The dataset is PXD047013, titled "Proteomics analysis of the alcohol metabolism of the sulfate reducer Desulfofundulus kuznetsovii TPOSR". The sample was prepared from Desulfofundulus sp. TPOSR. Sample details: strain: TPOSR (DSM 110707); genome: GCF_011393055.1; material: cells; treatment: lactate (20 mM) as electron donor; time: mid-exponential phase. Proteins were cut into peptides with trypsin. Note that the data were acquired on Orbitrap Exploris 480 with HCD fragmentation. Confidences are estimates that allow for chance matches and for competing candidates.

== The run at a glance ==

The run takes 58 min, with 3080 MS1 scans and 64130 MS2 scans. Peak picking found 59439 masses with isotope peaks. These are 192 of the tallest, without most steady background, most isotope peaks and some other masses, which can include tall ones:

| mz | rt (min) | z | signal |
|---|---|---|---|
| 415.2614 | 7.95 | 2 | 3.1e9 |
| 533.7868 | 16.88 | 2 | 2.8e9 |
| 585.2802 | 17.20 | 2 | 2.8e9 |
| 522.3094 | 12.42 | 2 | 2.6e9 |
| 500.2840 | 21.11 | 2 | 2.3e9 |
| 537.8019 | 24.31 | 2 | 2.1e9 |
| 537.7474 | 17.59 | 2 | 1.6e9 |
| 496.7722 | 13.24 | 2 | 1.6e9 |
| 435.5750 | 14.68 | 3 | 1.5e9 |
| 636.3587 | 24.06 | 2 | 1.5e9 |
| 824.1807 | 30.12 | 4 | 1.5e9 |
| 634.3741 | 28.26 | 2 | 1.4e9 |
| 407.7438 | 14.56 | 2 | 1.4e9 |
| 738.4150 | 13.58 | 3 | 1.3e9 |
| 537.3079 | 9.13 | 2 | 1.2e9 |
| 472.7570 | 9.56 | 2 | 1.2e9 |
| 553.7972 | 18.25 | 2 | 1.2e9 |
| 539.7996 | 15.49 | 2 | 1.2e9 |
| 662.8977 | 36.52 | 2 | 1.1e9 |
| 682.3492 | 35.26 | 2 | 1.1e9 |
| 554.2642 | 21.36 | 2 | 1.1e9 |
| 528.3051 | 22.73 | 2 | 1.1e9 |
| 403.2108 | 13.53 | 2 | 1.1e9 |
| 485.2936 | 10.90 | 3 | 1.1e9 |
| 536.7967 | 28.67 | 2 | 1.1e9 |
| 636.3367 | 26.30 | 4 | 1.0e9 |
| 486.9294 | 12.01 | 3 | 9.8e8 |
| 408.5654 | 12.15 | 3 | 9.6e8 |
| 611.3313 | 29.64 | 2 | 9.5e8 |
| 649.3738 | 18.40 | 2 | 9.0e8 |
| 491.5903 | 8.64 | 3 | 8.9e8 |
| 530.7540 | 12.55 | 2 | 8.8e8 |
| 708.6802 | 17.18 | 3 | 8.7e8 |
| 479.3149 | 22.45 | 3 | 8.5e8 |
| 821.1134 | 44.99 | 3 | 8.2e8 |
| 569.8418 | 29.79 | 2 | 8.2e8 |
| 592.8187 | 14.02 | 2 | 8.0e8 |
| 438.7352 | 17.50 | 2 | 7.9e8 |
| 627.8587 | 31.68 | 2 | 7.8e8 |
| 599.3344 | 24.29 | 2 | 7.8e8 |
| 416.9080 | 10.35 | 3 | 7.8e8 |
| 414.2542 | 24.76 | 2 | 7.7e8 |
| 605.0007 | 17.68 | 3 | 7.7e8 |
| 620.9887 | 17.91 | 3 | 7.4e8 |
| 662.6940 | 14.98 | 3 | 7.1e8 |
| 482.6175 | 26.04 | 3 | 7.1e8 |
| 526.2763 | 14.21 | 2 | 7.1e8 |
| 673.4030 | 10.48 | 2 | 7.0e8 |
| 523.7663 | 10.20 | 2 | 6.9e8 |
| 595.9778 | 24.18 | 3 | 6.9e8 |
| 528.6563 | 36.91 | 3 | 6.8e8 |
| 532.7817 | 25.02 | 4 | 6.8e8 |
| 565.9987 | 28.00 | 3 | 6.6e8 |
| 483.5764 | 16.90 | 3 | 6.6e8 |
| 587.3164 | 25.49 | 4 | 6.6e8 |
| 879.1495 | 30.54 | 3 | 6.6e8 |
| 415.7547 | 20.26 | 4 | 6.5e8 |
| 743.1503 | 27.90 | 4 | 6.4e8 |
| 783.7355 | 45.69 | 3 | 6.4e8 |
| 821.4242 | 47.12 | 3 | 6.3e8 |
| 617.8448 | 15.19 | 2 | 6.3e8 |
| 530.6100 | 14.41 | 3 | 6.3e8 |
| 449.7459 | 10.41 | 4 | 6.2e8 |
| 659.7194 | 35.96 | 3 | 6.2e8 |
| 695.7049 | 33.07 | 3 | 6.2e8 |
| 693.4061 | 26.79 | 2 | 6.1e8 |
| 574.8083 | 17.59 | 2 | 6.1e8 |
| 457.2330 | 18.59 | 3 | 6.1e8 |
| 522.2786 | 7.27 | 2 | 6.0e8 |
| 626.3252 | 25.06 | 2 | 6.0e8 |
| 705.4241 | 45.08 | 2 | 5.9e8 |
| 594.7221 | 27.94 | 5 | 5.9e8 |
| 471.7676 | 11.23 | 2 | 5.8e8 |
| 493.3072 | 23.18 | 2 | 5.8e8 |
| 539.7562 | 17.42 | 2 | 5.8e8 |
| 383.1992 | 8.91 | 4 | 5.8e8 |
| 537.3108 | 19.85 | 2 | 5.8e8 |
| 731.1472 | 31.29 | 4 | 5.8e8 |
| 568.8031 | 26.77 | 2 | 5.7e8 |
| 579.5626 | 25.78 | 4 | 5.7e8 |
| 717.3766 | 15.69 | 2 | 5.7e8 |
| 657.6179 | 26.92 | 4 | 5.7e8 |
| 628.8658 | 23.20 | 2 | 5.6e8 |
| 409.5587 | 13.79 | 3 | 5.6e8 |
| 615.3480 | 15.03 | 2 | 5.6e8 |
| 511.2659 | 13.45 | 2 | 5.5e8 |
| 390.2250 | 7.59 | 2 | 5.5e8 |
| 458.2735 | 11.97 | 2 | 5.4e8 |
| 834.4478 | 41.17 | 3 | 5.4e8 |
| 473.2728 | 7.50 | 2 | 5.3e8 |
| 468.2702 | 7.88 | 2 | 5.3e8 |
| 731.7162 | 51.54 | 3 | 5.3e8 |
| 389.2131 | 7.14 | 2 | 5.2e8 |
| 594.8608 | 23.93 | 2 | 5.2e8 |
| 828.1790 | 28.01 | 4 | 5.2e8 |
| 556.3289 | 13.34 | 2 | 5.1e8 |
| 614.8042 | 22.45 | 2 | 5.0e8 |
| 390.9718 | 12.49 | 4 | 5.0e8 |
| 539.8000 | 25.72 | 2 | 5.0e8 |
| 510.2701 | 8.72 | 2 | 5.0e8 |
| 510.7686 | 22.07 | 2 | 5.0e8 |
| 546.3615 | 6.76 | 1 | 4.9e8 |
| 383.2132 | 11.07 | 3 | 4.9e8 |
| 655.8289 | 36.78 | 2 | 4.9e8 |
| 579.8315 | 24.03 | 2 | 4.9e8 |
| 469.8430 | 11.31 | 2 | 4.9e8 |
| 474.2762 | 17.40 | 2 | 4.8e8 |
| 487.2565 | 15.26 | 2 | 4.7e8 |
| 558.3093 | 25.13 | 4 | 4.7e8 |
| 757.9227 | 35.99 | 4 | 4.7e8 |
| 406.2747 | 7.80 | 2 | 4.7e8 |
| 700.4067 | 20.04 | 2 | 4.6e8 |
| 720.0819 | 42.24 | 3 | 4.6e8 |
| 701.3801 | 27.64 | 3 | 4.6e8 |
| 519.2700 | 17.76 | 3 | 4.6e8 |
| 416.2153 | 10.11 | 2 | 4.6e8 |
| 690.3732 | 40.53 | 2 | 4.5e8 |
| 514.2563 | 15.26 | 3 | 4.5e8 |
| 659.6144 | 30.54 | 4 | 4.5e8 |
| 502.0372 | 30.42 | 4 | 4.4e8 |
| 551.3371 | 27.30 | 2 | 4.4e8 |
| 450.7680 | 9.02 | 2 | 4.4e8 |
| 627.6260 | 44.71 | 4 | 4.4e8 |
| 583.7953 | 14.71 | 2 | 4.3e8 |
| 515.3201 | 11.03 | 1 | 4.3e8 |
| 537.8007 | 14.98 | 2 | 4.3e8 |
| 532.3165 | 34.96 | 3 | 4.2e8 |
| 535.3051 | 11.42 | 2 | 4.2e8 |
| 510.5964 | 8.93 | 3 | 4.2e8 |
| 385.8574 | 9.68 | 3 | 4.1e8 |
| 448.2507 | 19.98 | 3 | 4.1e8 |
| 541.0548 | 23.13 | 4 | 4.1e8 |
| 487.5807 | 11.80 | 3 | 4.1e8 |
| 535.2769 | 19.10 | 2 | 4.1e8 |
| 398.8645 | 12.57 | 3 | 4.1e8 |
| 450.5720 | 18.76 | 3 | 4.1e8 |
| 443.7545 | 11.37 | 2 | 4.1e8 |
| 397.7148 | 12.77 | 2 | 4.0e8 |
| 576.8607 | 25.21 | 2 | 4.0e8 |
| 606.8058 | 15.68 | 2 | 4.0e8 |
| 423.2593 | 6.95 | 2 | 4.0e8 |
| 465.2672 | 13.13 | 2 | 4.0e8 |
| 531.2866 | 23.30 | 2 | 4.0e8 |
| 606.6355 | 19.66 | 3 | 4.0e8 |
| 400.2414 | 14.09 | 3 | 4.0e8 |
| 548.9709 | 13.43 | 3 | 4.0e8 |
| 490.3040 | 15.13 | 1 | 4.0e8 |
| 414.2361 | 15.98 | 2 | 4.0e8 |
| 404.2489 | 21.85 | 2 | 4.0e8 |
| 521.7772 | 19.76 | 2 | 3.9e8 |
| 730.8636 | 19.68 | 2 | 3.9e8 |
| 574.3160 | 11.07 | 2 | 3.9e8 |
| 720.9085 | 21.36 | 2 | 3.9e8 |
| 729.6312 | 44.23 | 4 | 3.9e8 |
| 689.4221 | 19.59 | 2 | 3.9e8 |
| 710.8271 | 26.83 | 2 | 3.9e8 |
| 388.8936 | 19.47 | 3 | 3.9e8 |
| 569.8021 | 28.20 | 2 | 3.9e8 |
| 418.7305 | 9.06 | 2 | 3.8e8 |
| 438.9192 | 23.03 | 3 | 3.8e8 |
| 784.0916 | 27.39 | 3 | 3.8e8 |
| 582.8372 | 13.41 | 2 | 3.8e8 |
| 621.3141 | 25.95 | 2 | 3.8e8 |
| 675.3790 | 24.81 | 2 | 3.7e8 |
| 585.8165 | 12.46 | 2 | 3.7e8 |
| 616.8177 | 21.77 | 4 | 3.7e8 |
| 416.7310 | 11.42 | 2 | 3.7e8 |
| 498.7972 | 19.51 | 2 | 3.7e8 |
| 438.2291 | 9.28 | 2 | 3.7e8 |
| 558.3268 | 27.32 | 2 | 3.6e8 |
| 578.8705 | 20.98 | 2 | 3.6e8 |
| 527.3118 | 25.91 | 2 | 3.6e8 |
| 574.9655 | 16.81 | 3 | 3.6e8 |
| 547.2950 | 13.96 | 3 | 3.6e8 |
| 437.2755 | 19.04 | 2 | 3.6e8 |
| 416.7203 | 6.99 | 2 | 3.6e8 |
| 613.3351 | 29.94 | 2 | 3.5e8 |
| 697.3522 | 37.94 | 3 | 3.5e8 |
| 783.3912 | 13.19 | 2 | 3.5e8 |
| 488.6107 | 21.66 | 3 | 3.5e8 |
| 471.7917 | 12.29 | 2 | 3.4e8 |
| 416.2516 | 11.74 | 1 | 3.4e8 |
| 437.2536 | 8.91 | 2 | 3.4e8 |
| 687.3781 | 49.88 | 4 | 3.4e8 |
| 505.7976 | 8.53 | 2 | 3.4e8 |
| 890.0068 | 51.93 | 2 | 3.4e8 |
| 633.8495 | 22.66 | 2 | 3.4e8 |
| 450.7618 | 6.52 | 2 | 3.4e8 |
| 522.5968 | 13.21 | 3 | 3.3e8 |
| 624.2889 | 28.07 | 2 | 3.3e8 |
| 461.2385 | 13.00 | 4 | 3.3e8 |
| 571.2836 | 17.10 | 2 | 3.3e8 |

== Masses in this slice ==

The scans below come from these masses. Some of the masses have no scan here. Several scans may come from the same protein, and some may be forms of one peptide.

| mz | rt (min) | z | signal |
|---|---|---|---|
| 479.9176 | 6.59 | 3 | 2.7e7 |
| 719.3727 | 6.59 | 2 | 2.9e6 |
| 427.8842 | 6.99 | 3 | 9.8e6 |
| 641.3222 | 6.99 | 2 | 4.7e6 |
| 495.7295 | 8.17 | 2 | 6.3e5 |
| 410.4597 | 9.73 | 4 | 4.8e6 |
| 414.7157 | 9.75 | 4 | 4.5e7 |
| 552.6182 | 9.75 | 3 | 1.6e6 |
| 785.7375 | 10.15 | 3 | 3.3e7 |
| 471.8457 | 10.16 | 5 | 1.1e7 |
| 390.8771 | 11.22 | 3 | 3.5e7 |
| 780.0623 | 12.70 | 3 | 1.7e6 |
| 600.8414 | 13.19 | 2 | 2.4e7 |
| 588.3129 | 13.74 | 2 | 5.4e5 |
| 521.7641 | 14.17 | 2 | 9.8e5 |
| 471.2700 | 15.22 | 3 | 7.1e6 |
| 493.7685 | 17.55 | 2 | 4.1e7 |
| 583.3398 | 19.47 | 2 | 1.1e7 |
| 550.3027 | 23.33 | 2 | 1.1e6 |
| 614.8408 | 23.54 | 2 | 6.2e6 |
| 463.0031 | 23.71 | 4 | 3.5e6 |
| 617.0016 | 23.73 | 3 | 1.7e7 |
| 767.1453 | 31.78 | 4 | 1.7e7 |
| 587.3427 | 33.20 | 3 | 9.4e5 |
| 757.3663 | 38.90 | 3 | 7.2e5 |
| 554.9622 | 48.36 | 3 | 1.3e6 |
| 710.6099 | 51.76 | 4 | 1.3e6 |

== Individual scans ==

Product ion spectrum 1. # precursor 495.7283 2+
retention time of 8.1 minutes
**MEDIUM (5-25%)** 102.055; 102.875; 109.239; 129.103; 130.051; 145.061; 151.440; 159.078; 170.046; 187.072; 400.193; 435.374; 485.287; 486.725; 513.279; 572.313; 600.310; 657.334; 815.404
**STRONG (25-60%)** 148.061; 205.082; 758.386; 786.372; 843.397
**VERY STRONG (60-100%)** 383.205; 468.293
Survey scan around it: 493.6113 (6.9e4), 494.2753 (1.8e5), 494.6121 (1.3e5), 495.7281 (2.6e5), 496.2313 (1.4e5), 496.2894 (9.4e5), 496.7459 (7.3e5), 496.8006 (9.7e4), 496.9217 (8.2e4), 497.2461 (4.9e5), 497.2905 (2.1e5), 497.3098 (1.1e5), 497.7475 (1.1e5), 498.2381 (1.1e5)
Peak annotations: 148.06 (y_1+ +E) | 205.08 (y_2+ +G) | 400.19 (b_3+ +NRE) | 657.33 (b_6+ +TGV) | 786.37 (b_7+ +E) | 843.40 (b_8+ +G) | 130.05 (y_1-H2O+) | 187.07 (y_2-H2O+) | 815.40 (a_8+) | 486.73 (parent-H2O++) | 102.06 (immonium E)
Proposed sequence: NRETGVEGE
Conf.: 0.98
Runners-up: none in contention
Source protein: O-antigen ligase-related domain-containing protein (GFC01_03800, A0A6N7IN59, Desulfofundulus thermobenzoicus)

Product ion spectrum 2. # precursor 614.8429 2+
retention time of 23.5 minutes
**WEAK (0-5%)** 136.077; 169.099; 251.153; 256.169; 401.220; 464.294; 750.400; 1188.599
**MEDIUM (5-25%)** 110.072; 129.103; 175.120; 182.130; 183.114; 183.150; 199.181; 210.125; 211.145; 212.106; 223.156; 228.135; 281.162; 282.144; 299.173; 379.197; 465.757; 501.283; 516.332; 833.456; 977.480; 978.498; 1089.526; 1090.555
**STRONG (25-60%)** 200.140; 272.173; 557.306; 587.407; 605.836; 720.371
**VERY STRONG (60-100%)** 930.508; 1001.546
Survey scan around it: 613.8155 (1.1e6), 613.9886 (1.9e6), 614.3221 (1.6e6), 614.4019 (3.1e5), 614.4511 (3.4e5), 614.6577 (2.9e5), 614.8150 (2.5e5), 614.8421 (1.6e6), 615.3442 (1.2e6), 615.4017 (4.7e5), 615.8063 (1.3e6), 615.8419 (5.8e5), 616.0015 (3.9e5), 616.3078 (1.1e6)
Peak annotations: 175.12 (y_1+ +R) | 272.17 (y_2+ +P) | 401.22 (y_3+ +E) | 557.31 (y_5+ +GV) | 720.37 (y_6+ +Y) | 833.46 (y_7+ +L) | 930.51 (y_8+ +P) | 465.76 (y_8++) | 1001.55 (y_9+ +A) | 228.14 (b_2+ +QV) | 299.17 (b_3+ +A) | 210.13 (b_2-H2O+) | 281.16 (b_3-H2O+) | 282.14 (b_3-NH3+) | 379.20 (b_4-NH3+) | 200.14 (a_2+) | 605.84 (parent-H2O++) | 169.10 (internal AP) | 183.15 (internal PL-CO) | 211.15 (internal PL) | 136.08 (immonium Y)
Proposed sequence: QVAPLYGVEPR
Conf.: 0.99
Runners-up: none in contention
Source protein: Uncharacterized protein (SAMN02745219_02329, A0A1M6IHZ8, Desulfofundulus thermosubterraneus)

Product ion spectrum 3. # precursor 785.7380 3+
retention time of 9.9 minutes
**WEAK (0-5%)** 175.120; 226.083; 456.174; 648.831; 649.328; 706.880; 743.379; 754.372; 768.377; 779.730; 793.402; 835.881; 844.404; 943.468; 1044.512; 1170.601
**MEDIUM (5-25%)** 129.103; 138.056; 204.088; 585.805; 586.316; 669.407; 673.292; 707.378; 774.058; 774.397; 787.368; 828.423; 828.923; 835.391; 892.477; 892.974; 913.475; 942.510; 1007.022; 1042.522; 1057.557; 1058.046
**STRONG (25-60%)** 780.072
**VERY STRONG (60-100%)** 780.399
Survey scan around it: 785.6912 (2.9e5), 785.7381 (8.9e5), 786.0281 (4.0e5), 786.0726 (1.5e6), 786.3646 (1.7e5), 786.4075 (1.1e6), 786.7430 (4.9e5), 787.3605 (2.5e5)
Peak annotations: 175.12 (y_1+ +R) | 669.41 (y_6+) | 913.48 (y_8+ +ED) | 1042.52 (y_9+ +E) | 585.81 (y_10++ +K) | 706.88 (y_12++ +NK) | 892.48 (y_16++) | 828.42 (b_8+) | 226.08 (b_2-NH3+) | 456.17 (b_4-NH3+) | 754.37 (b_7-NH3+) | 648.83 (b_12-NH3++) | 835.39 (b_15-NH3++) | 779.73 (parent-H2O+++) | 649.33 (b_12-NH3++ isotope) | 707.38 (y_12++ isotope)
Proposed sequence: QNTEVKAGDNKKEEDGPQIVR
Conf.: 0.90
Runners-up: none in contention
Source protein: Ribosome hibernation promoting factor (hpf, A0A1M6BYM2, Desulfofundulus thermosubterraneus)

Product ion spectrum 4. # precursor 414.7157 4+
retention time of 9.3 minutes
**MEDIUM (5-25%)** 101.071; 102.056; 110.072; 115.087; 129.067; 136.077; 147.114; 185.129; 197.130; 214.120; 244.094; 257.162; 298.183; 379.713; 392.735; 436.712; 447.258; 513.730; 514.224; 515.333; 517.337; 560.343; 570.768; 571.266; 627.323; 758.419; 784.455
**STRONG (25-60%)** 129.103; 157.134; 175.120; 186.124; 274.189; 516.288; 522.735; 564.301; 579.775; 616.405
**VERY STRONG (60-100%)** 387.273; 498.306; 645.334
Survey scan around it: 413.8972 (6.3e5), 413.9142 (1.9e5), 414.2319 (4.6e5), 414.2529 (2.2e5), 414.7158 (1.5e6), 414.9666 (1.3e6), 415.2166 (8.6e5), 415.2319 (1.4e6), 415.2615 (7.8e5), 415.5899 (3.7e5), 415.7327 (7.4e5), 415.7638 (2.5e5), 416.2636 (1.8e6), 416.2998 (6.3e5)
Peak annotations: 175.12 (y_1+ +R) | 274.19 (y_2+ +V) | 387.27 (y_3+ +I) | 515.33 (y_4+ +Q) | 129.07 (b_2+ +AG) | 244.09 (b_3+ +D) | 436.71 (b_8++) | 522.74 (b_10++ +DG) | 571.27 (b_11++ +P) | 257.16 (y_2-NH3+) | 498.31 (y_4-NH3+) | 298.18 (y_5-NH3++) | 513.73 (b_10-H2O++) | 514.22 (b_10-NH3++) | 101.07 (a_2+) | 102.06 (immonium E)
Proposed sequence: AGDNKKEEDGPQIVR
Conf.: 0.99
Runners-up: none in contention
Source protein: Ribosome hibernation promoting factor (hpf, A0A1M6BYM2, Desulfofundulus thermosubterraneus)

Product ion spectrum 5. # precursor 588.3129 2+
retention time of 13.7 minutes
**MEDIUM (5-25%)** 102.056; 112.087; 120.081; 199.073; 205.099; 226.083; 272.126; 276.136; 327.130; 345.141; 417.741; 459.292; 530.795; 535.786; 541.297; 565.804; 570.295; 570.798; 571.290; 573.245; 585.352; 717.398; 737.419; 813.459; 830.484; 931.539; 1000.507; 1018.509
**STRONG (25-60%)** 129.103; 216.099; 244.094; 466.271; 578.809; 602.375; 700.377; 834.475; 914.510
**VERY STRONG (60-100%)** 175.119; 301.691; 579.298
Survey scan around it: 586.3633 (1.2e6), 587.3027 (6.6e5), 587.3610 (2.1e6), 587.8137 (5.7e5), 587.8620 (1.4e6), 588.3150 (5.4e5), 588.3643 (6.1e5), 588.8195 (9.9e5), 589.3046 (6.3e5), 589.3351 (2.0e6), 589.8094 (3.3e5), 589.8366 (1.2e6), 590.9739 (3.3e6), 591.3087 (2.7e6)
Peak annotations: 175.12 (y_1+ +R) | 602.38 (y_5+) | 301.69 (y_5++) | 717.40 (y_6+ +D) | 830.48 (y_7+ +L) | 931.54 (y_8+ +T) | 466.27 (y_8++) | 530.80 (y_9++ +E) | 244.09 (b_2+ +NE) | 345.14 (b_3+ +T) | 573.25 (b_5+ +LD) | 1000.51 (b_9+) | 585.35 (y_5-NH3+) | 700.38 (y_6-NH3+) | 813.46 (y_7-NH3+) | 914.51 (y_8-NH3+) | 226.08 (b_2-H2O+) | 327.13 (b_3-H2O+) | 216.10 (a_2+) | 578.81 (parent-H2O++) | 579.30 (parent-NH3++) | 102.06 (immonium E) | 112.09 (immonium R-NH3)
Proposed sequence: NETLDSALRR at M+1
Conf.: 0.90
Runners-up: none in contention
Source protein: Small ribosomal subunit protein bS21 (rpsU, A0A1M6AAJ8, Desulfofundulus thermosubterraneus)

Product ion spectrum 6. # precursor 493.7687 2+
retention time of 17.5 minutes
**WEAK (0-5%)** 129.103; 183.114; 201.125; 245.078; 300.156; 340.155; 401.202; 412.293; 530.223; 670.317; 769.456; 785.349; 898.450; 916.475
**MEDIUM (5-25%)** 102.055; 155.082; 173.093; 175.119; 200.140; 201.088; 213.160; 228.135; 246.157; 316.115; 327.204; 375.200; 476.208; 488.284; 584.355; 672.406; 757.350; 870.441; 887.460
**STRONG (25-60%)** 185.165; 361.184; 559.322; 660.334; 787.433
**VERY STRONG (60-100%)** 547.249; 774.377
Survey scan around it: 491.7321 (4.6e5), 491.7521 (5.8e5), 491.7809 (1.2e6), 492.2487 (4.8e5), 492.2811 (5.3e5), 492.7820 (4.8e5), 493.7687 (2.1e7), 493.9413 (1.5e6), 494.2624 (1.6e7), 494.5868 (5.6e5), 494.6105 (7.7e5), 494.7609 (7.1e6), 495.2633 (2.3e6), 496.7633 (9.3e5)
Peak annotations: 175.12 (y_1+ +R) | 246.16 (y_2+ +A) | 375.20 (y_3+ +E) | 488.28 (y_4+ +L) | 559.32 (y_5+ +A) | 672.41 (y_6+ +L) | 201.09 (b_2+ +AE) | 173.09 (a_2+) | 102.06 (immonium E)
Proposed sequence: AENLALEAR
Conf.: 0.98
Runners-up: none in contention
Source protein: C_GCAxxG_C_C family protein (GFC01_07850, A0A6N7IQ42, Desulfofundulus thermobenzoicus)

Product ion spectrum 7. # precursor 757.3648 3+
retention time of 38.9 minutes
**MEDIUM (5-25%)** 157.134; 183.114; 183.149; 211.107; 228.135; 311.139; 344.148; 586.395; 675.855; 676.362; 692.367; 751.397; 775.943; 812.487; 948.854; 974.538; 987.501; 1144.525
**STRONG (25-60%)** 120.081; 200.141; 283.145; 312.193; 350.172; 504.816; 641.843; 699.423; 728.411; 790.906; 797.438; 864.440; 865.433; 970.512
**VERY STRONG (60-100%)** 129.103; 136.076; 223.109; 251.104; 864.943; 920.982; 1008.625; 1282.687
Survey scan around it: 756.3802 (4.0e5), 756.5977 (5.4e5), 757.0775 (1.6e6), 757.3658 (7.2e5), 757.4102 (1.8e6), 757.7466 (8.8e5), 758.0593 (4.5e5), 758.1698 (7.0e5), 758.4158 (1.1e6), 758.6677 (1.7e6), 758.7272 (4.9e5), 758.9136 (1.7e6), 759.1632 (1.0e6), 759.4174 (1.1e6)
Peak annotations: no ion series assigned
Proposed sequence: no peptide assigned

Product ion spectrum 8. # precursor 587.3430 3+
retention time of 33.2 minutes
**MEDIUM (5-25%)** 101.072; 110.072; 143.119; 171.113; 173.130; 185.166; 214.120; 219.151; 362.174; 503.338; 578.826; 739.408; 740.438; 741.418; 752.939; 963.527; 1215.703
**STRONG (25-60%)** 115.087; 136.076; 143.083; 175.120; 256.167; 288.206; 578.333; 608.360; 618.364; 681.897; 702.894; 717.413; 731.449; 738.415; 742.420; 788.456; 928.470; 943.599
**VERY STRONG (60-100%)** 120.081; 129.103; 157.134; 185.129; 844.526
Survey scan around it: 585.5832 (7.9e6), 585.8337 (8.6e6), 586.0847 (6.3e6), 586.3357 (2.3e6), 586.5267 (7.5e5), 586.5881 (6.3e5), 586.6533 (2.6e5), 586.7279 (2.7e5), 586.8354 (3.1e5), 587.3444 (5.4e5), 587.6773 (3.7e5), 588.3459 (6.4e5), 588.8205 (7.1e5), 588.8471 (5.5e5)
Peak annotations: 175.12 (y_1+ +R) | 503.34 (y_4+ +KIS) | 618.36 (y_5+ +D) | 731.45 (y_6+ +I) | 844.53 (y_7+ +L) | 943.60 (y_8+ +V) | 1215.70 (y_11+ +SNA) | 608.36 (y_11++) | 681.90 (y_12++ +F) | 717.41 (y_13++ +A) | 752.94 (y_14++ +A) | 788.46 (y_15++ +A) | 185.13 (b_2+ +AL) | 256.17 (b_3+ +A) | 741.42 (b_15-NH3++) | 157.13 (a_2+) | 115.09 (internal AA-CO) | 143.08 (internal AA) | 143.12 (internal AV-CO) | 171.11 (internal AV) | 214.12 (internal AAA) | 120.08 (immonium F)
Proposed sequence: ALAAAFSNAVLIDKISR
Conf.: 0.99
Runners-up: none in contention
Source protein: Uncharacterized protein (SAMN02745219_02329, A0A1M6IHZ8, Desulfofundulus thermosubterraneus)

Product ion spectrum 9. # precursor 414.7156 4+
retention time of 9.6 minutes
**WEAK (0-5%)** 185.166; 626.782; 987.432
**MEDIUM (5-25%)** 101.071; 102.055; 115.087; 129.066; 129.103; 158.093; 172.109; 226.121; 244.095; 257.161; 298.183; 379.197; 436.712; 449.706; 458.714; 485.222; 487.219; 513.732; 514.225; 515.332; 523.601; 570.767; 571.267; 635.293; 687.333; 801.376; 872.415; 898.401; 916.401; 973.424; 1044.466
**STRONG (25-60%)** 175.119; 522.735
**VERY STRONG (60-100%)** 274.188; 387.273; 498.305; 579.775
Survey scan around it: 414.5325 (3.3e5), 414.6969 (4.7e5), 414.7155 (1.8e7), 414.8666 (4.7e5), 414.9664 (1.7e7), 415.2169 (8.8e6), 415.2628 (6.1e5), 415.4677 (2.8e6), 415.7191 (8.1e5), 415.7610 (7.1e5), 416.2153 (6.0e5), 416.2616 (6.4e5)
The same precursor as scan 4 and at about the same time. Shared peaks include that scan's b_3+, b_8++, b_10++, b_11++, y_1+, y_2+, y_3+ and y_4+.
Peak annotations: 175.12 (y_1+ +R) | 274.19 (y_2+ +V) | 387.27 (y_3+ +I) | 515.33 (y_4+ +Q) | 129.07 (b_2+ +AG) | 244.10 (b_3+ +D) | 872.42 (b_8+) | 436.71 (b_8++) | 1044.47 (b_10+ +DG) | 522.74 (b_10++) | 571.27 (b_11++ +P) | 635.29 (b_12++ +Q) | 158.09 (y_1-NH3+) | 257.16 (y_2-NH3+) | 498.31 (y_4-NH3+) | 298.18 (y_5-NH3++) | 485.22 (b_9-H2O++) | 513.73 (b_10-H2O++) | 514.23 (b_10-NH3++) | 626.78 (b_12-NH3++) | 101.07 (a_2+) | 226.12 (internal PQ) | 102.06 (immonium E)
Proposed sequence: AGDNKKEEDGPQIVR
Conf.: 0.99
Runners-up: none in contention
Source protein: Ribosome hibernation promoting factor (hpf, A0A1M6BYM2, Desulfofundulus thermosubterraneus)

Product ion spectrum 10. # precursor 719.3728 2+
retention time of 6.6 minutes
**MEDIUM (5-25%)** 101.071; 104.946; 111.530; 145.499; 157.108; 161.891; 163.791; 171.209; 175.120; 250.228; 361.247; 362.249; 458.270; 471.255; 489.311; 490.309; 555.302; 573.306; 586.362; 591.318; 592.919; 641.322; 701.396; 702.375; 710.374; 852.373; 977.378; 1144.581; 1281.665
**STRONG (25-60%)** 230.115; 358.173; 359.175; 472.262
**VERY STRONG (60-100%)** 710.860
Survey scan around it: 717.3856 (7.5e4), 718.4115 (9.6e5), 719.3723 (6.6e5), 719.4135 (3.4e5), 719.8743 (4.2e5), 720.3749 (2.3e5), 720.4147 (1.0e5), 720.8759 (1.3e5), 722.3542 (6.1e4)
Peak annotations: 175.12 (y_1+ +R) | 458.27 (y_4+ +PSV) | 586.36 (y_5+ +K) | 1144.58 (y_9+) | 641.32 (y_10++ +H) | 852.37 (b_6+) | 157.11 (y_1-H2O+) | 710.37 (parent-H2O++) | 710.86 (parent-NH3++)
Proposed sequence: RHEHYEKPSVR
Conf.: 0.99
Runners-up: none in contention
Source protein: Small ribosomal subunit protein bS21 (rpsU, A0A1M6AAJ8, Desulfofundulus thermosubterraneus)

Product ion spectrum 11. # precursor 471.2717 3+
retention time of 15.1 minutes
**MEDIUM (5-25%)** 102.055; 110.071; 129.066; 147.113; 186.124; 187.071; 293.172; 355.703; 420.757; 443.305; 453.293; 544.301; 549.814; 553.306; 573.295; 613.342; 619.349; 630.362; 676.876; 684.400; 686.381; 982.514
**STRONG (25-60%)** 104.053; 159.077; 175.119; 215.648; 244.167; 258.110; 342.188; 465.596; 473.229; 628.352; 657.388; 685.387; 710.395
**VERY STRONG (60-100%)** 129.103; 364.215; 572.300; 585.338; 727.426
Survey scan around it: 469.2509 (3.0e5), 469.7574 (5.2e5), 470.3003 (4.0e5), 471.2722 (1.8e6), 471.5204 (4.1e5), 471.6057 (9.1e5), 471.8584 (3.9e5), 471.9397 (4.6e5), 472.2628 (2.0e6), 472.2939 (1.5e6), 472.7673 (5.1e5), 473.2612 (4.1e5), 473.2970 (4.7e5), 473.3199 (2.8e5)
Peak annotations: 175.12 (y_1+ +R) | 215.65 (y_3++ +VR) | 630.36 (y_5+ +AE) | 727.43 (y_6+ +P) | 364.22 (y_6++) | 420.76 (y_7++ +L) | 628.35 (y_11++) | 342.19 (b_3+ +RGQ) | 473.23 (b_4+ +M) | 572.30 (b_5+ +V) | 685.39 (b_6+ +L) | 982.51 (b_9+ +PAE) | 619.35 (b_11++ +VR) | 613.34 (y_5-NH3+) | 710.40 (y_6-NH3+) | 355.70 (y_6-NH3++) | 544.30 (a_5+) | 657.39 (a_6+) | 465.60 (parent-NH3+++) | 102.06 (immonium E) | 104.05 (immonium M)
Proposed sequence: RGQMVLPAEVRR
Conf.: 0.99
Runners-up: none in contention
Source protein: Looped-hinge helix DNA binding domain-containing protein, AbrB family (SAMN02745219_03539, A0A1M6MVY3, Desulfofundulus thermosubterraneus)

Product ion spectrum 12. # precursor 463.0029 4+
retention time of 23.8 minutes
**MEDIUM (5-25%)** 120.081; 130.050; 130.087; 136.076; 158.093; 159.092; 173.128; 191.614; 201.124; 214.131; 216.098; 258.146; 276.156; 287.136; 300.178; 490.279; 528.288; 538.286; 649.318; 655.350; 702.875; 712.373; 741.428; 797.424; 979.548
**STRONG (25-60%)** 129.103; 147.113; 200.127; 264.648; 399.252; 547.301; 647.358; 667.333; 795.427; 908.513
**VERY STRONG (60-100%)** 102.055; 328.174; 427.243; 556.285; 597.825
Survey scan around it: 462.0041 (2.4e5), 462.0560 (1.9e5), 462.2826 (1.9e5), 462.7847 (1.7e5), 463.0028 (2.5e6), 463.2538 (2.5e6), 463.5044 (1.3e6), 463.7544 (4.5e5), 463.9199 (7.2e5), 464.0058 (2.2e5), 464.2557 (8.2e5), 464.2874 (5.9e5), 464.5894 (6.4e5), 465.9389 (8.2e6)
Peak annotations: 147.11 (y_1+ +K) | 276.16 (y_2+ +E) | 538.29 (y_4+ +YV) | 667.33 (y_5+ +E) | 795.43 (y_6+ +K) | 908.51 (y_7+ +L) | 979.55 (y_8+ +A) | 490.28 (y_8++) | 547.30 (y_9++ +N) | 597.83 (y_10++ +T) | 647.36 (y_11++ +V) | 214.13 (b_2+ +GR) | 328.17 (b_3+ +N) | 427.24 (b_4+ +V) | 556.29 (b_5+ +E) | 655.35 (b_6+ +V) | 129.10 (y_1-H2O+) | 130.09 (y_1-NH3+) | 258.15 (y_2-H2O+) | 649.32 (y_5-H2O+) | 702.88 (y_12-H2O++) | 300.18 (a_3+) | 528.29 (a_5+) | 173.13 (internal VT-CO) | 201.12 (internal VT) | 216.10 (internal TN) | 287.14 (internal TNA) | 102.06 (immonium E) | 136.08 (immonium Y)
Proposed sequence: GRNVEVTNALKEYVEK
Conf.: 0.99
Runners-up: none in contention
Source protein: Ribosome hibernation promoting factor (hpf, A0A1M6BYM2, Desulfofundulus thermosubterraneus)

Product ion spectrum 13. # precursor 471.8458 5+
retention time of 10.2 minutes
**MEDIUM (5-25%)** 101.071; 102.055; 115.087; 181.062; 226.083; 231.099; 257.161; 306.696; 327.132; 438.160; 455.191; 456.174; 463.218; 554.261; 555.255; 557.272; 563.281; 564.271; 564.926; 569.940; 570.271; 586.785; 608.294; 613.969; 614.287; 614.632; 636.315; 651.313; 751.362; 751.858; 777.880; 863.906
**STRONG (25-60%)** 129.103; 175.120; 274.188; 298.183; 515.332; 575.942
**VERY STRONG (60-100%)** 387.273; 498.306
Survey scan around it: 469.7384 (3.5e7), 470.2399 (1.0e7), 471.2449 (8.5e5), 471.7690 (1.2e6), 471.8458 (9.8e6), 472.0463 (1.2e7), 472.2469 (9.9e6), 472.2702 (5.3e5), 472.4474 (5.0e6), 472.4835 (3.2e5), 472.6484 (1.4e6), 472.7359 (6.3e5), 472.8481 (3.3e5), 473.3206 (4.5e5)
Against scan 4, the neutral mass is about 699.36 Da heavier. The peaks in common include scan 4's y_1+, y_2+, y_3+ and y_4+.
Peak annotations: 175.12 (y_1+ +R) | 274.19 (y_2+ +V) | 387.27 (y_3+ +I) | 515.33 (y_4+ +Q) | 306.70 (y_5++ +P) | 257.16 (y_2-NH3+) | 498.31 (y_4-NH3+) | 298.18 (y_5-NH3++) | 226.08 (b_2-NH3+) | 327.13 (b_3-NH3+) | 455.19 (b_4-H2O+) | 456.17 (b_4-NH3+) | 554.26 (b_5-H2O+) | 777.88 (b_14-NH3++) | 863.91 (b_16-NH3++) | 101.07 (a_1+) | 231.10 (internal TE) | 102.06 (immonium E)
Proposed sequence: QNTEVKAGDNKKEEDGPQIVR
Conf.: 0.90
Runners-up: none in contention
Source protein: Ribosome hibernation promoting factor (hpf, A0A1M6BYM2, Desulfofundulus thermosubterraneus)

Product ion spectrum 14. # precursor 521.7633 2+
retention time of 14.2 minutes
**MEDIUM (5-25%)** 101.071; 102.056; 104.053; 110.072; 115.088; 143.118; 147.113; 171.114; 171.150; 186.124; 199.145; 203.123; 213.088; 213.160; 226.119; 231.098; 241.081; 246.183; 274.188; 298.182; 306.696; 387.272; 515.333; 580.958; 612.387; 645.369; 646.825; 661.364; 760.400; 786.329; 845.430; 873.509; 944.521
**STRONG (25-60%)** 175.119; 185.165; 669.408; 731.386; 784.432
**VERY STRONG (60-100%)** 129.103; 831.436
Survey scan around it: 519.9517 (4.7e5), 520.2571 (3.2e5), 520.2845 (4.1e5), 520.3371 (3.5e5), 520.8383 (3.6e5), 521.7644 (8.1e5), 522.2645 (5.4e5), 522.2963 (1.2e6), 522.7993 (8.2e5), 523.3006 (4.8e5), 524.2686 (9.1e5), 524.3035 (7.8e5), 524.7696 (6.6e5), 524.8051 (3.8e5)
Compared with scan 9, the neutral mass is about 613.32 Da lighter. Shared peaks include scan 9's y_1+, y_2+, y_3+ and y_4+.
Peak annotations: 175.12 (y_1+ +R) | 274.19 (y_2+ +V) | 387.27 (y_3+ +I) | 515.33 (y_4+ +Q) | 612.39 (y_5+ +P) | 306.70 (y_5++) | 669.41 (y_6+ +G) | 784.43 (y_7+ +D) | 298.18 (y_5-NH3++) | 241.08 (b_2-H2O+) | 102.06 (a_1+) | 231.10 (a_2+) | 101.07 (immonium Q)
Proposed sequence: EEDGPQIVR
Conf.: 0.99
Runners-up: none in contention
Source protein: Ribosome hibernation promoting factor (hpf, A0A1M6BYM2, Desulfofundulus thermosubterraneus)
Apparently also in the isolation window: VLADQTQIR (2+), giving 213.16 (b_2+) | 645.37 (y_5+) | 760.40 (y_6+) | 831.44 (y_7+) | 944.52 (y_8+)

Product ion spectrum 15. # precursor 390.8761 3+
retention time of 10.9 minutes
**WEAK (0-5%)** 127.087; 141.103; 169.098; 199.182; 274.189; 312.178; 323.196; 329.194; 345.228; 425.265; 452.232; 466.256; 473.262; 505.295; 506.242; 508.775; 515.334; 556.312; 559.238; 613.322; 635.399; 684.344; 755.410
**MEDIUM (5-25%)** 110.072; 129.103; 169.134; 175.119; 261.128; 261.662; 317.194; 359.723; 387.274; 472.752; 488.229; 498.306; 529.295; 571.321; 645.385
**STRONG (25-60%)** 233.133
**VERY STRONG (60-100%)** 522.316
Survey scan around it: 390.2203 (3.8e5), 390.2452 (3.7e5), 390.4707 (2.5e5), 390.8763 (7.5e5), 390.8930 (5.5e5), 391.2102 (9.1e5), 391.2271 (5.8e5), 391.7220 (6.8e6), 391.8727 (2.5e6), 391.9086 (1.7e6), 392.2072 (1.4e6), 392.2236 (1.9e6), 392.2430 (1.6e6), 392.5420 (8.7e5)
Against scan 14, this peptide measures about 128.09 Da heavier. Recurring here: scan 14's y_1+, y_2+, y_3+ and y_4+.
Peak annotations: 175.12 (y_1+ +R) | 274.19 (y_2+ +V) | 387.27 (y_3+ +I) | 515.33 (y_4+ +Q) | 559.24 (b_5+) | 498.31 (y_4-NH3+)
Proposed sequence: KEEDGPQIVR
Conf.: 0.90
Runners-up: none in contention
Source protein: Ribosome hibernation promoting factor (hpf, A0A1M6BYM2, Desulfofundulus thermosubterraneus)

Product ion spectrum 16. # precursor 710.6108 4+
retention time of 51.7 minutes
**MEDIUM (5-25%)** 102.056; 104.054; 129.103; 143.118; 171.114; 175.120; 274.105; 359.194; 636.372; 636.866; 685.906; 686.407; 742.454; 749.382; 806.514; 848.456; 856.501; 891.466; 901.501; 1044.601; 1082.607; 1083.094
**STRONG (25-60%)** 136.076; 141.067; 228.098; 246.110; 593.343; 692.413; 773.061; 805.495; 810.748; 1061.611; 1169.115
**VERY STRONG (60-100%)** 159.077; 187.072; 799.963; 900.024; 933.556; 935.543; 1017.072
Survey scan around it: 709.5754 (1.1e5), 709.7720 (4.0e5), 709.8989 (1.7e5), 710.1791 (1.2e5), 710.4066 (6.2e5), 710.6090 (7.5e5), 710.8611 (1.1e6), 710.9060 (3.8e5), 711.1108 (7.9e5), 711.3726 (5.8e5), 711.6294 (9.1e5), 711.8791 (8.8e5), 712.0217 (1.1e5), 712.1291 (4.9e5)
Peak annotations: 175.12 (y_1+ +R) | 901.50 (y_7+) | 636.37 (y_10++ +VE[+14.0157]K) | 685.91 (y_11++ +V) | 742.45 (y_12++ +L) | 799.96 (y_13++ +D) | 856.50 (y_14++ +I) | 900.02 (y_15++ +S) | 935.54 (y_16++ +A) | 1017.07 (y_17++ +Y) | 1082.61 (y_18++ +M) | 187.07 (b_2+ +GE) | 159.08 (a_2+) | 228.10 (internal STG-H2O) | 246.11 (internal STG) | 274.11 (internal TGD) | 102.06 (immonium E) | 104.05 (immonium M) | 136.08 (immonium Y) | 686.41 (y_11++ isotope)
Proposed sequence: GEESTGDMYASIDLVVE[+14.0157]KLEKQVER
Conf.: 0.15
Runners-up: GEESTGDMYASIDLVVEK[+14.0157]LEKQVER (0.15)
The site of the modification is ambiguous.
Source protein: a variant or close relative of Ribosome hibernation promoting factor (hpf, A0A1M6BYM2, Desulfofundulus thermosubterraneus), if the peptide is right

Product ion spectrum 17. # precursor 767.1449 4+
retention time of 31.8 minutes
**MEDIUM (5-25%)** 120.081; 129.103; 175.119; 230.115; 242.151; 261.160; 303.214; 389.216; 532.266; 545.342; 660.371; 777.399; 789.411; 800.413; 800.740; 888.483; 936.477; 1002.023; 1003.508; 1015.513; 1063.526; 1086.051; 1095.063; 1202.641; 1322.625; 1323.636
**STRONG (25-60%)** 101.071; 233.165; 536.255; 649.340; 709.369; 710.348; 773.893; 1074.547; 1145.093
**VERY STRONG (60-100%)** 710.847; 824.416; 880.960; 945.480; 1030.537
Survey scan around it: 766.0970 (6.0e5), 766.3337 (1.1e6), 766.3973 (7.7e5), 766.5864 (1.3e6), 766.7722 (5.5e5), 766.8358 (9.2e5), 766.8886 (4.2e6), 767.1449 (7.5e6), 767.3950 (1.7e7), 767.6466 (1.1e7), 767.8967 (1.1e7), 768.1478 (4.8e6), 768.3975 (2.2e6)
Peak annotations: 175.12 (y_1+ +R) | 303.21 (y_2+ +K) | 545.34 (y_4+ +LE) | 660.37 (y_5+ +D) | 789.41 (y_6+ +E) | 888.48 (y_7+ +V) | 1003.51 (y_8+ +D) | 1074.55 (y_9+ +A) | 1202.64 (y_10+ +K) | 709.37 (y_12++ +SQ) | 773.89 (y_13++ +E) | 824.42 (y_14++ +T) | 880.96 (y_15++ +L) | 945.48 (y_16++ +E) | 1002.02 (y_17++ +L) | 1030.54 (y_18++ +G) | 1145.09 (y_20++ +TQ) | 261.16 (b_2+ +FL) | 389.22 (b_3+ +Q) | 536.26 (b_4+ +M[+15.9949]) | 649.34 (b_5+ +I) | 777.40 (b_6+ +Q) | 1063.53 (b_9+ +TQG) | 936.48 (y_16-H2O++) | 1086.05 (y_19-NH3++) | 233.17 (a_2+) | 230.12 (internal QT) | 242.15 (internal LQ) | 101.07 (immonium Q) | 120.08 (immonium F)
Proposed sequence: FLQM[+15.9949]IQTQGLELTESQKADVEDLEKR
Conf.: 0.99
Runners-up: none in contention
Source protein: Cell fate regulator YlbF, YheA/YmcA/DUF963 family (Controls sporulation, competence, biofilm development) (SAMN02745219_00453, A0A1M6BMU0, Desulfofundulus thermosubterraneus)

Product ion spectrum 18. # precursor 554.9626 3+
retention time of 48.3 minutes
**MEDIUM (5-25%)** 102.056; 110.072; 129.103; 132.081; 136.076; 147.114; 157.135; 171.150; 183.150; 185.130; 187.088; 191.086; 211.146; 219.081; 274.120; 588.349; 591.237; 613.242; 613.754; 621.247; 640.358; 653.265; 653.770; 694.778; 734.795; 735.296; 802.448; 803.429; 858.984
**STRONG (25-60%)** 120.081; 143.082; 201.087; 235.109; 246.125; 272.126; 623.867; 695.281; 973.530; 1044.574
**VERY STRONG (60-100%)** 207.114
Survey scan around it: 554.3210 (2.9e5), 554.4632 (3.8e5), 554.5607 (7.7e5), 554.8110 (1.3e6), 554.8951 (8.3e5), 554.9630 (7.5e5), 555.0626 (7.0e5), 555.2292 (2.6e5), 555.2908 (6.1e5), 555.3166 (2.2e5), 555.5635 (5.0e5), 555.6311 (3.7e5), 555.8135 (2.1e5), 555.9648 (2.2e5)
Peak annotations: 147.11 (y_1+ +K) | 640.36 (y_5+) | 803.43 (y_6+ +Y) | 973.53 (y_8+ +GL) | 1044.57 (y_9+ +A) | 235.11 (b_2+ +SF) | 129.10 (y_1-H2O+) | 207.11 (a_2+) | 272.13 (internal AEA) | 102.06 (immonium E) | 110.07 (immonium H) | 120.08 (immonium F) | 136.08 (immonium Y)
Proposed sequence: SFAEALAGLYGHLWK
Conf.: 0.90
Runners-up: none in contention
Source protein: Looped-hinge helix DNA binding domain-containing protein, AbrB family (SAMN02745219_03539, A0A1M6MVY3, Desulfofundulus thermosubterraneus)

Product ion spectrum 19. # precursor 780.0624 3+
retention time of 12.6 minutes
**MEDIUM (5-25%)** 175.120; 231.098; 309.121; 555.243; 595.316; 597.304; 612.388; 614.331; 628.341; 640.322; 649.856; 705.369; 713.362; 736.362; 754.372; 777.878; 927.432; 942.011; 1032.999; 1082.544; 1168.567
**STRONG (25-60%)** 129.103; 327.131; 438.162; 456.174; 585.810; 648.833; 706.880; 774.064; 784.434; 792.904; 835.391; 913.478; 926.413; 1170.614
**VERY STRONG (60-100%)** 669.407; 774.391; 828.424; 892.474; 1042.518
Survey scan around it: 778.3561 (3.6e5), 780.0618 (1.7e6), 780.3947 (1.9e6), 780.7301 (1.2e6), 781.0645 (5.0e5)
Against scan 3, the neutral mass is about 17.03 Da lighter. Recurring here: that scan's y_1+, y_6+, y_8+, y_9+, y_10++, y_12++ and y_16++.
Peak annotations: 175.12 (y_1+ +R) | 612.39 (y_5+) | 669.41 (y_6+ +G) | 784.43 (y_7+ +D) | 913.48 (y_8+ +E) | 1042.52 (y_9+ +E) | 1170.61 (y_10+ +K) | 585.81 (y_10++) | 649.86 (y_11++ +K) | 706.88 (y_12++ +N) | 792.90 (y_14++ +GD) | 828.42 (y_15++ +A) | 892.47 (y_16++ +K) | 942.01 (y_17++ +V) | 327.13 (b_3+ +[-17.0265]-QNT) | 456.17 (b_4+ +E) | 555.24 (b_5+ +V) | 754.37 (b_7+ +KA) | 1168.57 (b_11+) | 648.83 (b_12++ +K) | 713.36 (b_13++ +E) | 777.88 (b_14++ +E) | 835.39 (b_15++ +D) | 1033.00 (b_19++) | 1082.54 (b_20++ +V) | 309.12 (b_3-H2O+) | 438.16 (b_4-H2O+) | 736.36 (b_7-H2O+) | 640.32 (b_12-NH3++) | 774.06 (parent-H2O+++) | 774.39 (parent-NH3+++) | 231.10 (internal TE)
Proposed sequence: [-17.0265]-QNTEVKAGDNKKEEDGPQIVR
Conf.: 0.99
Runners-up: none in contention
Source protein: Ribosome hibernation promoting factor (hpf, A0A1M6BYM2, Desulfofundulus thermosubterraneus)

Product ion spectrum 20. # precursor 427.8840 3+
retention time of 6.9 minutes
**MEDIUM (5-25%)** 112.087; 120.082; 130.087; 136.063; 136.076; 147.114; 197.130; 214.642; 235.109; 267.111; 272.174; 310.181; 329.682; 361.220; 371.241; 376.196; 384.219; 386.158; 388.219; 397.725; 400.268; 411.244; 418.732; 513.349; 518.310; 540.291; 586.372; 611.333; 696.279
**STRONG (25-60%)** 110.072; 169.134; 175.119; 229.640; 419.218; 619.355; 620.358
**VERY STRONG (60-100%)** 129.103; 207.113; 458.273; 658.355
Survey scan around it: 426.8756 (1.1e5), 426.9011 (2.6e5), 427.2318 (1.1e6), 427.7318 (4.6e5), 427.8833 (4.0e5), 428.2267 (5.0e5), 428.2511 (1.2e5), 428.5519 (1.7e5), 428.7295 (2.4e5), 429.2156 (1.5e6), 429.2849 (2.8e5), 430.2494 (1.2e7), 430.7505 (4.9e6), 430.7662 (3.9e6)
Relative to scan 10, the neutral mass is about 156.10 Da lighter. Recurring here: scan 10's y_1+, y_4+ and y_5+. Moved by the same mass: that scan's b_6+ to 696.28 (b_5+ here).
Peak annotations: 175.12 (y_1+ +R) | 361.22 (y_3+ +SV) | 458.27 (y_4+ +P) | 229.64 (y_4++) | 586.37 (y_5+ +K) | 267.11 (b_2+ +HE) | 696.28 (b_5+ +HYE) | 386.16 (b_3-H2O+) | 110.07 (immonium H) | 112.09 (immonium R-NH3) | 136.08 (immonium Y)
Proposed sequence: HEHYEKPSVR
Conf.: 0.99
Runners-up: none in contention
Source protein: Small ribosomal subunit protein bS21 (rpsU, A0A1M6AAJ8, Desulfofundulus thermosubterraneus)

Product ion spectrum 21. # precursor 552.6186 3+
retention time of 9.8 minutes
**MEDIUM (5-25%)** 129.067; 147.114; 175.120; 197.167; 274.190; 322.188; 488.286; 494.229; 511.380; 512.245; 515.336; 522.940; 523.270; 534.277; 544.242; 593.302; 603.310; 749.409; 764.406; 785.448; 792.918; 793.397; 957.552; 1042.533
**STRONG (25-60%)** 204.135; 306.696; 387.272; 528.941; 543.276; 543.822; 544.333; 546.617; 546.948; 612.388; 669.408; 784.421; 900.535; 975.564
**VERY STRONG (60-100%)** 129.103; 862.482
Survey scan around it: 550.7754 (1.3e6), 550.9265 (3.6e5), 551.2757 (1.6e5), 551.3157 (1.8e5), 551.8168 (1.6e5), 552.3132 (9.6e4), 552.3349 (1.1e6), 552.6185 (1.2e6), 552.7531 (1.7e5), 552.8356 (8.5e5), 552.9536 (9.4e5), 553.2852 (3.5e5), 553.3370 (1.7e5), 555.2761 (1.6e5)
Same neutral mass as scan 4, at another charge and at about the same time. Shared peaks include that scan's b_2+, y_1+, y_2+, y_3+ and y_4+.
Peak annotations: 175.12 (y_1+ +R) | 274.19 (y_2+ +V) | 387.27 (y_3+ +I) | 515.34 (y_4+ +Q) | 612.39 (y_5+ +P) | 306.70 (y_5++) | 669.41 (y_6+ +G) | 784.42 (y_7+ +D) | 1042.53 (y_9+ +EE) | 764.41 (y_13++) | 792.92 (y_14++ +G) | 528.94 (y_14+++) | 129.07 (b_2+ +AG) | 494.23 (b_9++) | 546.62 (parent-H2O+++) | 546.95 (parent-NH3+++)
Proposed sequence: AGDNKKEEDGPQIVR
Conf.: 0.99
Runners-up: none in contention
Source protein: Ribosome hibernation promoting factor (hpf, A0A1M6BYM2, Desulfofundulus thermosubterraneus)

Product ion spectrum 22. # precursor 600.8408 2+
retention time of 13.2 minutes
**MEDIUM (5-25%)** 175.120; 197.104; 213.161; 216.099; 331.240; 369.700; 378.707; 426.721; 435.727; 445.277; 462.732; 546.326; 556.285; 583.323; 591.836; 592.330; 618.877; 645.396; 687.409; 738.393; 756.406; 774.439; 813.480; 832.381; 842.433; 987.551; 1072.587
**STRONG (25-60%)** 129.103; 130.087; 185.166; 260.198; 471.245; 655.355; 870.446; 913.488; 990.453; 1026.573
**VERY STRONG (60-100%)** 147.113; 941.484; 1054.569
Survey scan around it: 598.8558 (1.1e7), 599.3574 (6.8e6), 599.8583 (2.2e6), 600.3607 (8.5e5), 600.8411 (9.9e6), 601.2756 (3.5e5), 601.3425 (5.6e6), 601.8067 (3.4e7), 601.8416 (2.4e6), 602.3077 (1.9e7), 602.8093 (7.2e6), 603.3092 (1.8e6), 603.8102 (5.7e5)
Relative to scan 12, the neutral mass is about 648.32 Da lighter. Recurring here: that scan's b_5+, b_6+ and y_1+. Moved by the same mass: that scan's y_7+ to 260.20 (y_2+ here).
Peak annotations: 147.11 (y_1+ +K) | 260.20 (y_2+ +L) | 445.28 (y_4+ +NA) | 546.33 (y_5+ +T) | 645.40 (y_6+ +V) | 774.44 (y_7+ +E) | 987.55 (y_9+ +NV) | 556.29 (b_5+) | 655.36 (b_6+ +V) | 756.41 (b_7+ +T) | 378.71 (b_7++) | 870.45 (b_8+ +N) | 435.73 (b_8++) | 941.48 (b_9+ +A) | 471.25 (b_9++) | 1054.57 (b_10+ +L) | 129.10 (y_1-H2O+) | 130.09 (y_1-NH3+) | 197.10 (b_2-NH3+) | 738.39 (b_7-H2O+) | 369.70 (b_7-H2O++) | 426.72 (b_8-H2O++) | 462.73 (b_9-NH3++) | 913.49 (a_9+) | 1026.57 (a_10+) | 591.84 (parent-H2O++) | 592.33 (parent-NH3++) | 216.10 (internal TN)
Proposed sequence: GRNVEVTNALK
Conf.: 0.99
Runners-up: none in contention
Source protein: Ribosome hibernation promoting factor (hpf, A0A1M6BYM2, Desulfofundulus thermosubterraneus)

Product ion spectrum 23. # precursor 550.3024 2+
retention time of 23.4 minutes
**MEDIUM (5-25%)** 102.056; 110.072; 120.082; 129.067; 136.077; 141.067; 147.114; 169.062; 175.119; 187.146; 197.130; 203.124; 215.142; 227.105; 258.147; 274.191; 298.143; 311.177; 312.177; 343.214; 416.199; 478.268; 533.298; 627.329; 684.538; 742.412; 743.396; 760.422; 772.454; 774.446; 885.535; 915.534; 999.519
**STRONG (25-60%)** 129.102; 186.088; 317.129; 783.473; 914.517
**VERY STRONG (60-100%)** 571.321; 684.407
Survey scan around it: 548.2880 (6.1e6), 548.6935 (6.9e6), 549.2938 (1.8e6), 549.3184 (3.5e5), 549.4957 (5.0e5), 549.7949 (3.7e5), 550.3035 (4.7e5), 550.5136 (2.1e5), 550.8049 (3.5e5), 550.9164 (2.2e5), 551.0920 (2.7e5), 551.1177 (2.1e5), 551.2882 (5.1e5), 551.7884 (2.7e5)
Peak annotations: 175.12 (y_1+ +R) | 274.19 (y_2+ +V) | 571.32 (y_5+ +PAE) | 684.41 (y_6+ +L) | 783.47 (y_7+ +V) | 914.52 (y_8+ +M) | 186.09 (b_2+ +GQ) | 317.13 (b_3+ +M) | 416.20 (b_4+ +V) | 169.06 (b_2-NH3+) | 298.14 (internal PAE) | 102.06 (immonium E)
Proposed sequence: GQMVLPAEVR
Conf.: 0.99
Runners-up: none in contention
Source protein: Looped-hinge helix DNA binding domain-containing protein, AbrB family (SAMN02745219_03539, A0A1M6MVY3, Desulfofundulus thermosubterraneus)

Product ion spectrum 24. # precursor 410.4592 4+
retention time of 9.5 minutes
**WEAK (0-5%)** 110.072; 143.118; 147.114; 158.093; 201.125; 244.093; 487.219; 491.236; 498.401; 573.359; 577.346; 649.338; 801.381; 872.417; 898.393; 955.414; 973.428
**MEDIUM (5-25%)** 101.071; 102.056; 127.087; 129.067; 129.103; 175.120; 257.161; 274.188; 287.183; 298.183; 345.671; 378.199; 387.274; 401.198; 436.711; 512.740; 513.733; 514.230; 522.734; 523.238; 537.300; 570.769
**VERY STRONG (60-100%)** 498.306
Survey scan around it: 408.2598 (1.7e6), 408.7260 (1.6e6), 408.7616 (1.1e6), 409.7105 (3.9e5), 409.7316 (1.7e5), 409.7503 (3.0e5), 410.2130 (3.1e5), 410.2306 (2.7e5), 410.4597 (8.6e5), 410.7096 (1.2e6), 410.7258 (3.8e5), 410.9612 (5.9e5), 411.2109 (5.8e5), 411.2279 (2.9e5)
Relative to scan 9, the neutral mass is about 17.03 Da lighter. Recurring here: that scan's b_2+, b_3+, b_8+, b_8++, b_10++, y_1+, y_2+ and y_3+. Moved by the same mass: that scan's y_4+ to 498.31.
Peak annotations: 175.12 (y_1+ +R) | 274.19 (y_2+ +V) | 387.27 (y_3+ +I) | 498.31 (y_4+ +Q[-17.0265]) | 298.18 (y_5++ +P) | 129.07 (b_2+ +AG) | 244.09 (b_3+ +D) | 872.42 (b_8+) | 436.71 (b_8++) | 522.73 (b_10++ +DG) | 158.09 (y_1-NH3+) | 257.16 (y_2-NH3+) | 513.73 (b_10-H2O++) | 101.07 (a_2+) | 102.06 (immonium E) | 514.23 (b_10-H2O++ isotope) | 523.24 (b_10++ isotope)
Proposed sequence: AGDNKKEEDGPQ[-17.0265]IVR
Conf.: 0.75
Runners-up: none in contention
Source protein: Ribosome hibernation promoting factor (hpf, A0A1M6BYM2, Desulfofundulus thermosubterraneus), if the peptide is right

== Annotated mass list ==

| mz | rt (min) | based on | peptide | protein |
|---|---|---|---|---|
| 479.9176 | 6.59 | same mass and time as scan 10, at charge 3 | RHEHYEKPSVR | rpsU |
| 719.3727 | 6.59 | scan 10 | RHEHYEKPSVR | rpsU |
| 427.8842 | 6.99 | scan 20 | HEHYEKPSVR | rpsU |
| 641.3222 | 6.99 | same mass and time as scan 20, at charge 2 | HEHYEKPSVR | rpsU |
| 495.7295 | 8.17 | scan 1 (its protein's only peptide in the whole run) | NRETGVEGE | O-antigen ligase-related domain-containing protein (A0A6N7IN59) (rests on one peptide) |
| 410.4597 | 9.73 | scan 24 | AGDNKKEEDGPQ[-17.0265]IVR (uncertain) | hpf, if the peptide is right |
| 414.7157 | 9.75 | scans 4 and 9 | AGDNKKEEDGPQIVR | hpf |
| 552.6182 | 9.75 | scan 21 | AGDNKKEEDGPQIVR | hpf |
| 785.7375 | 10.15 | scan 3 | QNTEVKAGDNKKEEDGPQIVR | hpf |
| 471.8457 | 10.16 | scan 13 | QNTEVKAGDNKKEEDGPQIVR | hpf |
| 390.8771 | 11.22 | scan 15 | KEEDGPQIVR | hpf |
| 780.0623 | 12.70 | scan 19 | [-17.0265]-QNTEVKAGDNKKEEDGPQIVR | hpf |
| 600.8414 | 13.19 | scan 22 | GRNVEVTNALK | hpf |
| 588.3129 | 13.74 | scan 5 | NETLDSALRR at M+1 | rpsU |
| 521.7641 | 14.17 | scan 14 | EEDGPQIVR | hpf |
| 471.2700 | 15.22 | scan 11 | RGQMVLPAEVRR | Looped-hinge helix DNA binding domain-containing protein, AbrB family (A0A1M6MVY3) |
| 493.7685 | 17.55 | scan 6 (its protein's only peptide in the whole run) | AENLALEAR | C_GCAxxG_C_C family protein (A0A6N7IQ42) (rests on one peptide) |
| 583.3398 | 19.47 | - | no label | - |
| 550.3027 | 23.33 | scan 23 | GQMVLPAEVR | Looped-hinge helix DNA binding domain-containing protein, AbrB family (A0A1M6MVY3) |
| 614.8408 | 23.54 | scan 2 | QVAPLYGVEPR | Uncharacterized protein (A0A1M6IHZ8) |
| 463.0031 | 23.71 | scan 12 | GRNVEVTNALKEYVEK | hpf |
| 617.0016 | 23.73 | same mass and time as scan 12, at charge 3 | GRNVEVTNALKEYVEK | hpf |
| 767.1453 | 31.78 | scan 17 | FLQM[+15.9949]IQTQGLELTESQKADVEDLEKR | Cell fate regulator YlbF, YheA/YmcA/DUF963 family (Controls sporulation, competence, biofilm development) (A0A1M6BMU0) |
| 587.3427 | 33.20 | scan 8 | ALAAAFSNAVLIDKISR | Uncharacterized protein (A0A1M6IHZ8) |
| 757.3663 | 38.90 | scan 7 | no label | - |
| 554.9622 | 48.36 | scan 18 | SFAEALAGLYGHLWK | Looped-hinge helix DNA binding domain-containing protein, AbrB family (A0A1M6MVY3) |
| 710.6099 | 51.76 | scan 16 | GEESTGDMYASIDLVVE[+14.0157]KLEKQVER (only a guess) | a variant or close relative of hpf, if the peptide is right |

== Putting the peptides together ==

- Scans 2 and 8: 2 peptides of Uncharacterized protein (SAMN02745219_02329, A0A1M6IHZ8, Desulfofundulus thermosubterraneus). These scans cover residues 138-165 of its 244 residues.
- Scans 3, 4, 9, 12, 13, 14, 15, 19, 21 and 22: 6 peptides of Ribosome hibernation promoting factor (hpf, A0A1M6BYM2, Desulfofundulus thermosubterraneus). These scans cover residues 7-22 and 99-119 of its 173 residues. Scans 16 and 24 may belong here too.
- Scans 5, 10 and 20: 3 peptides of Small ribosomal subunit protein bS21 (rpsU, A0A1M6AAJ8, Desulfofundulus thermosubterraneus). These scans cover residues 31-40 and 56-66 of its 80 residues.
- Scans 11, 18 and 23: 3 peptides of Looped-hinge helix DNA binding domain-containing protein, AbrB family (SAMN02745219_03539, A0A1M6MVY3, Desulfofundulus thermosubterraneus). These scans cover residues 56-67 and 95-109 of its 126 residues.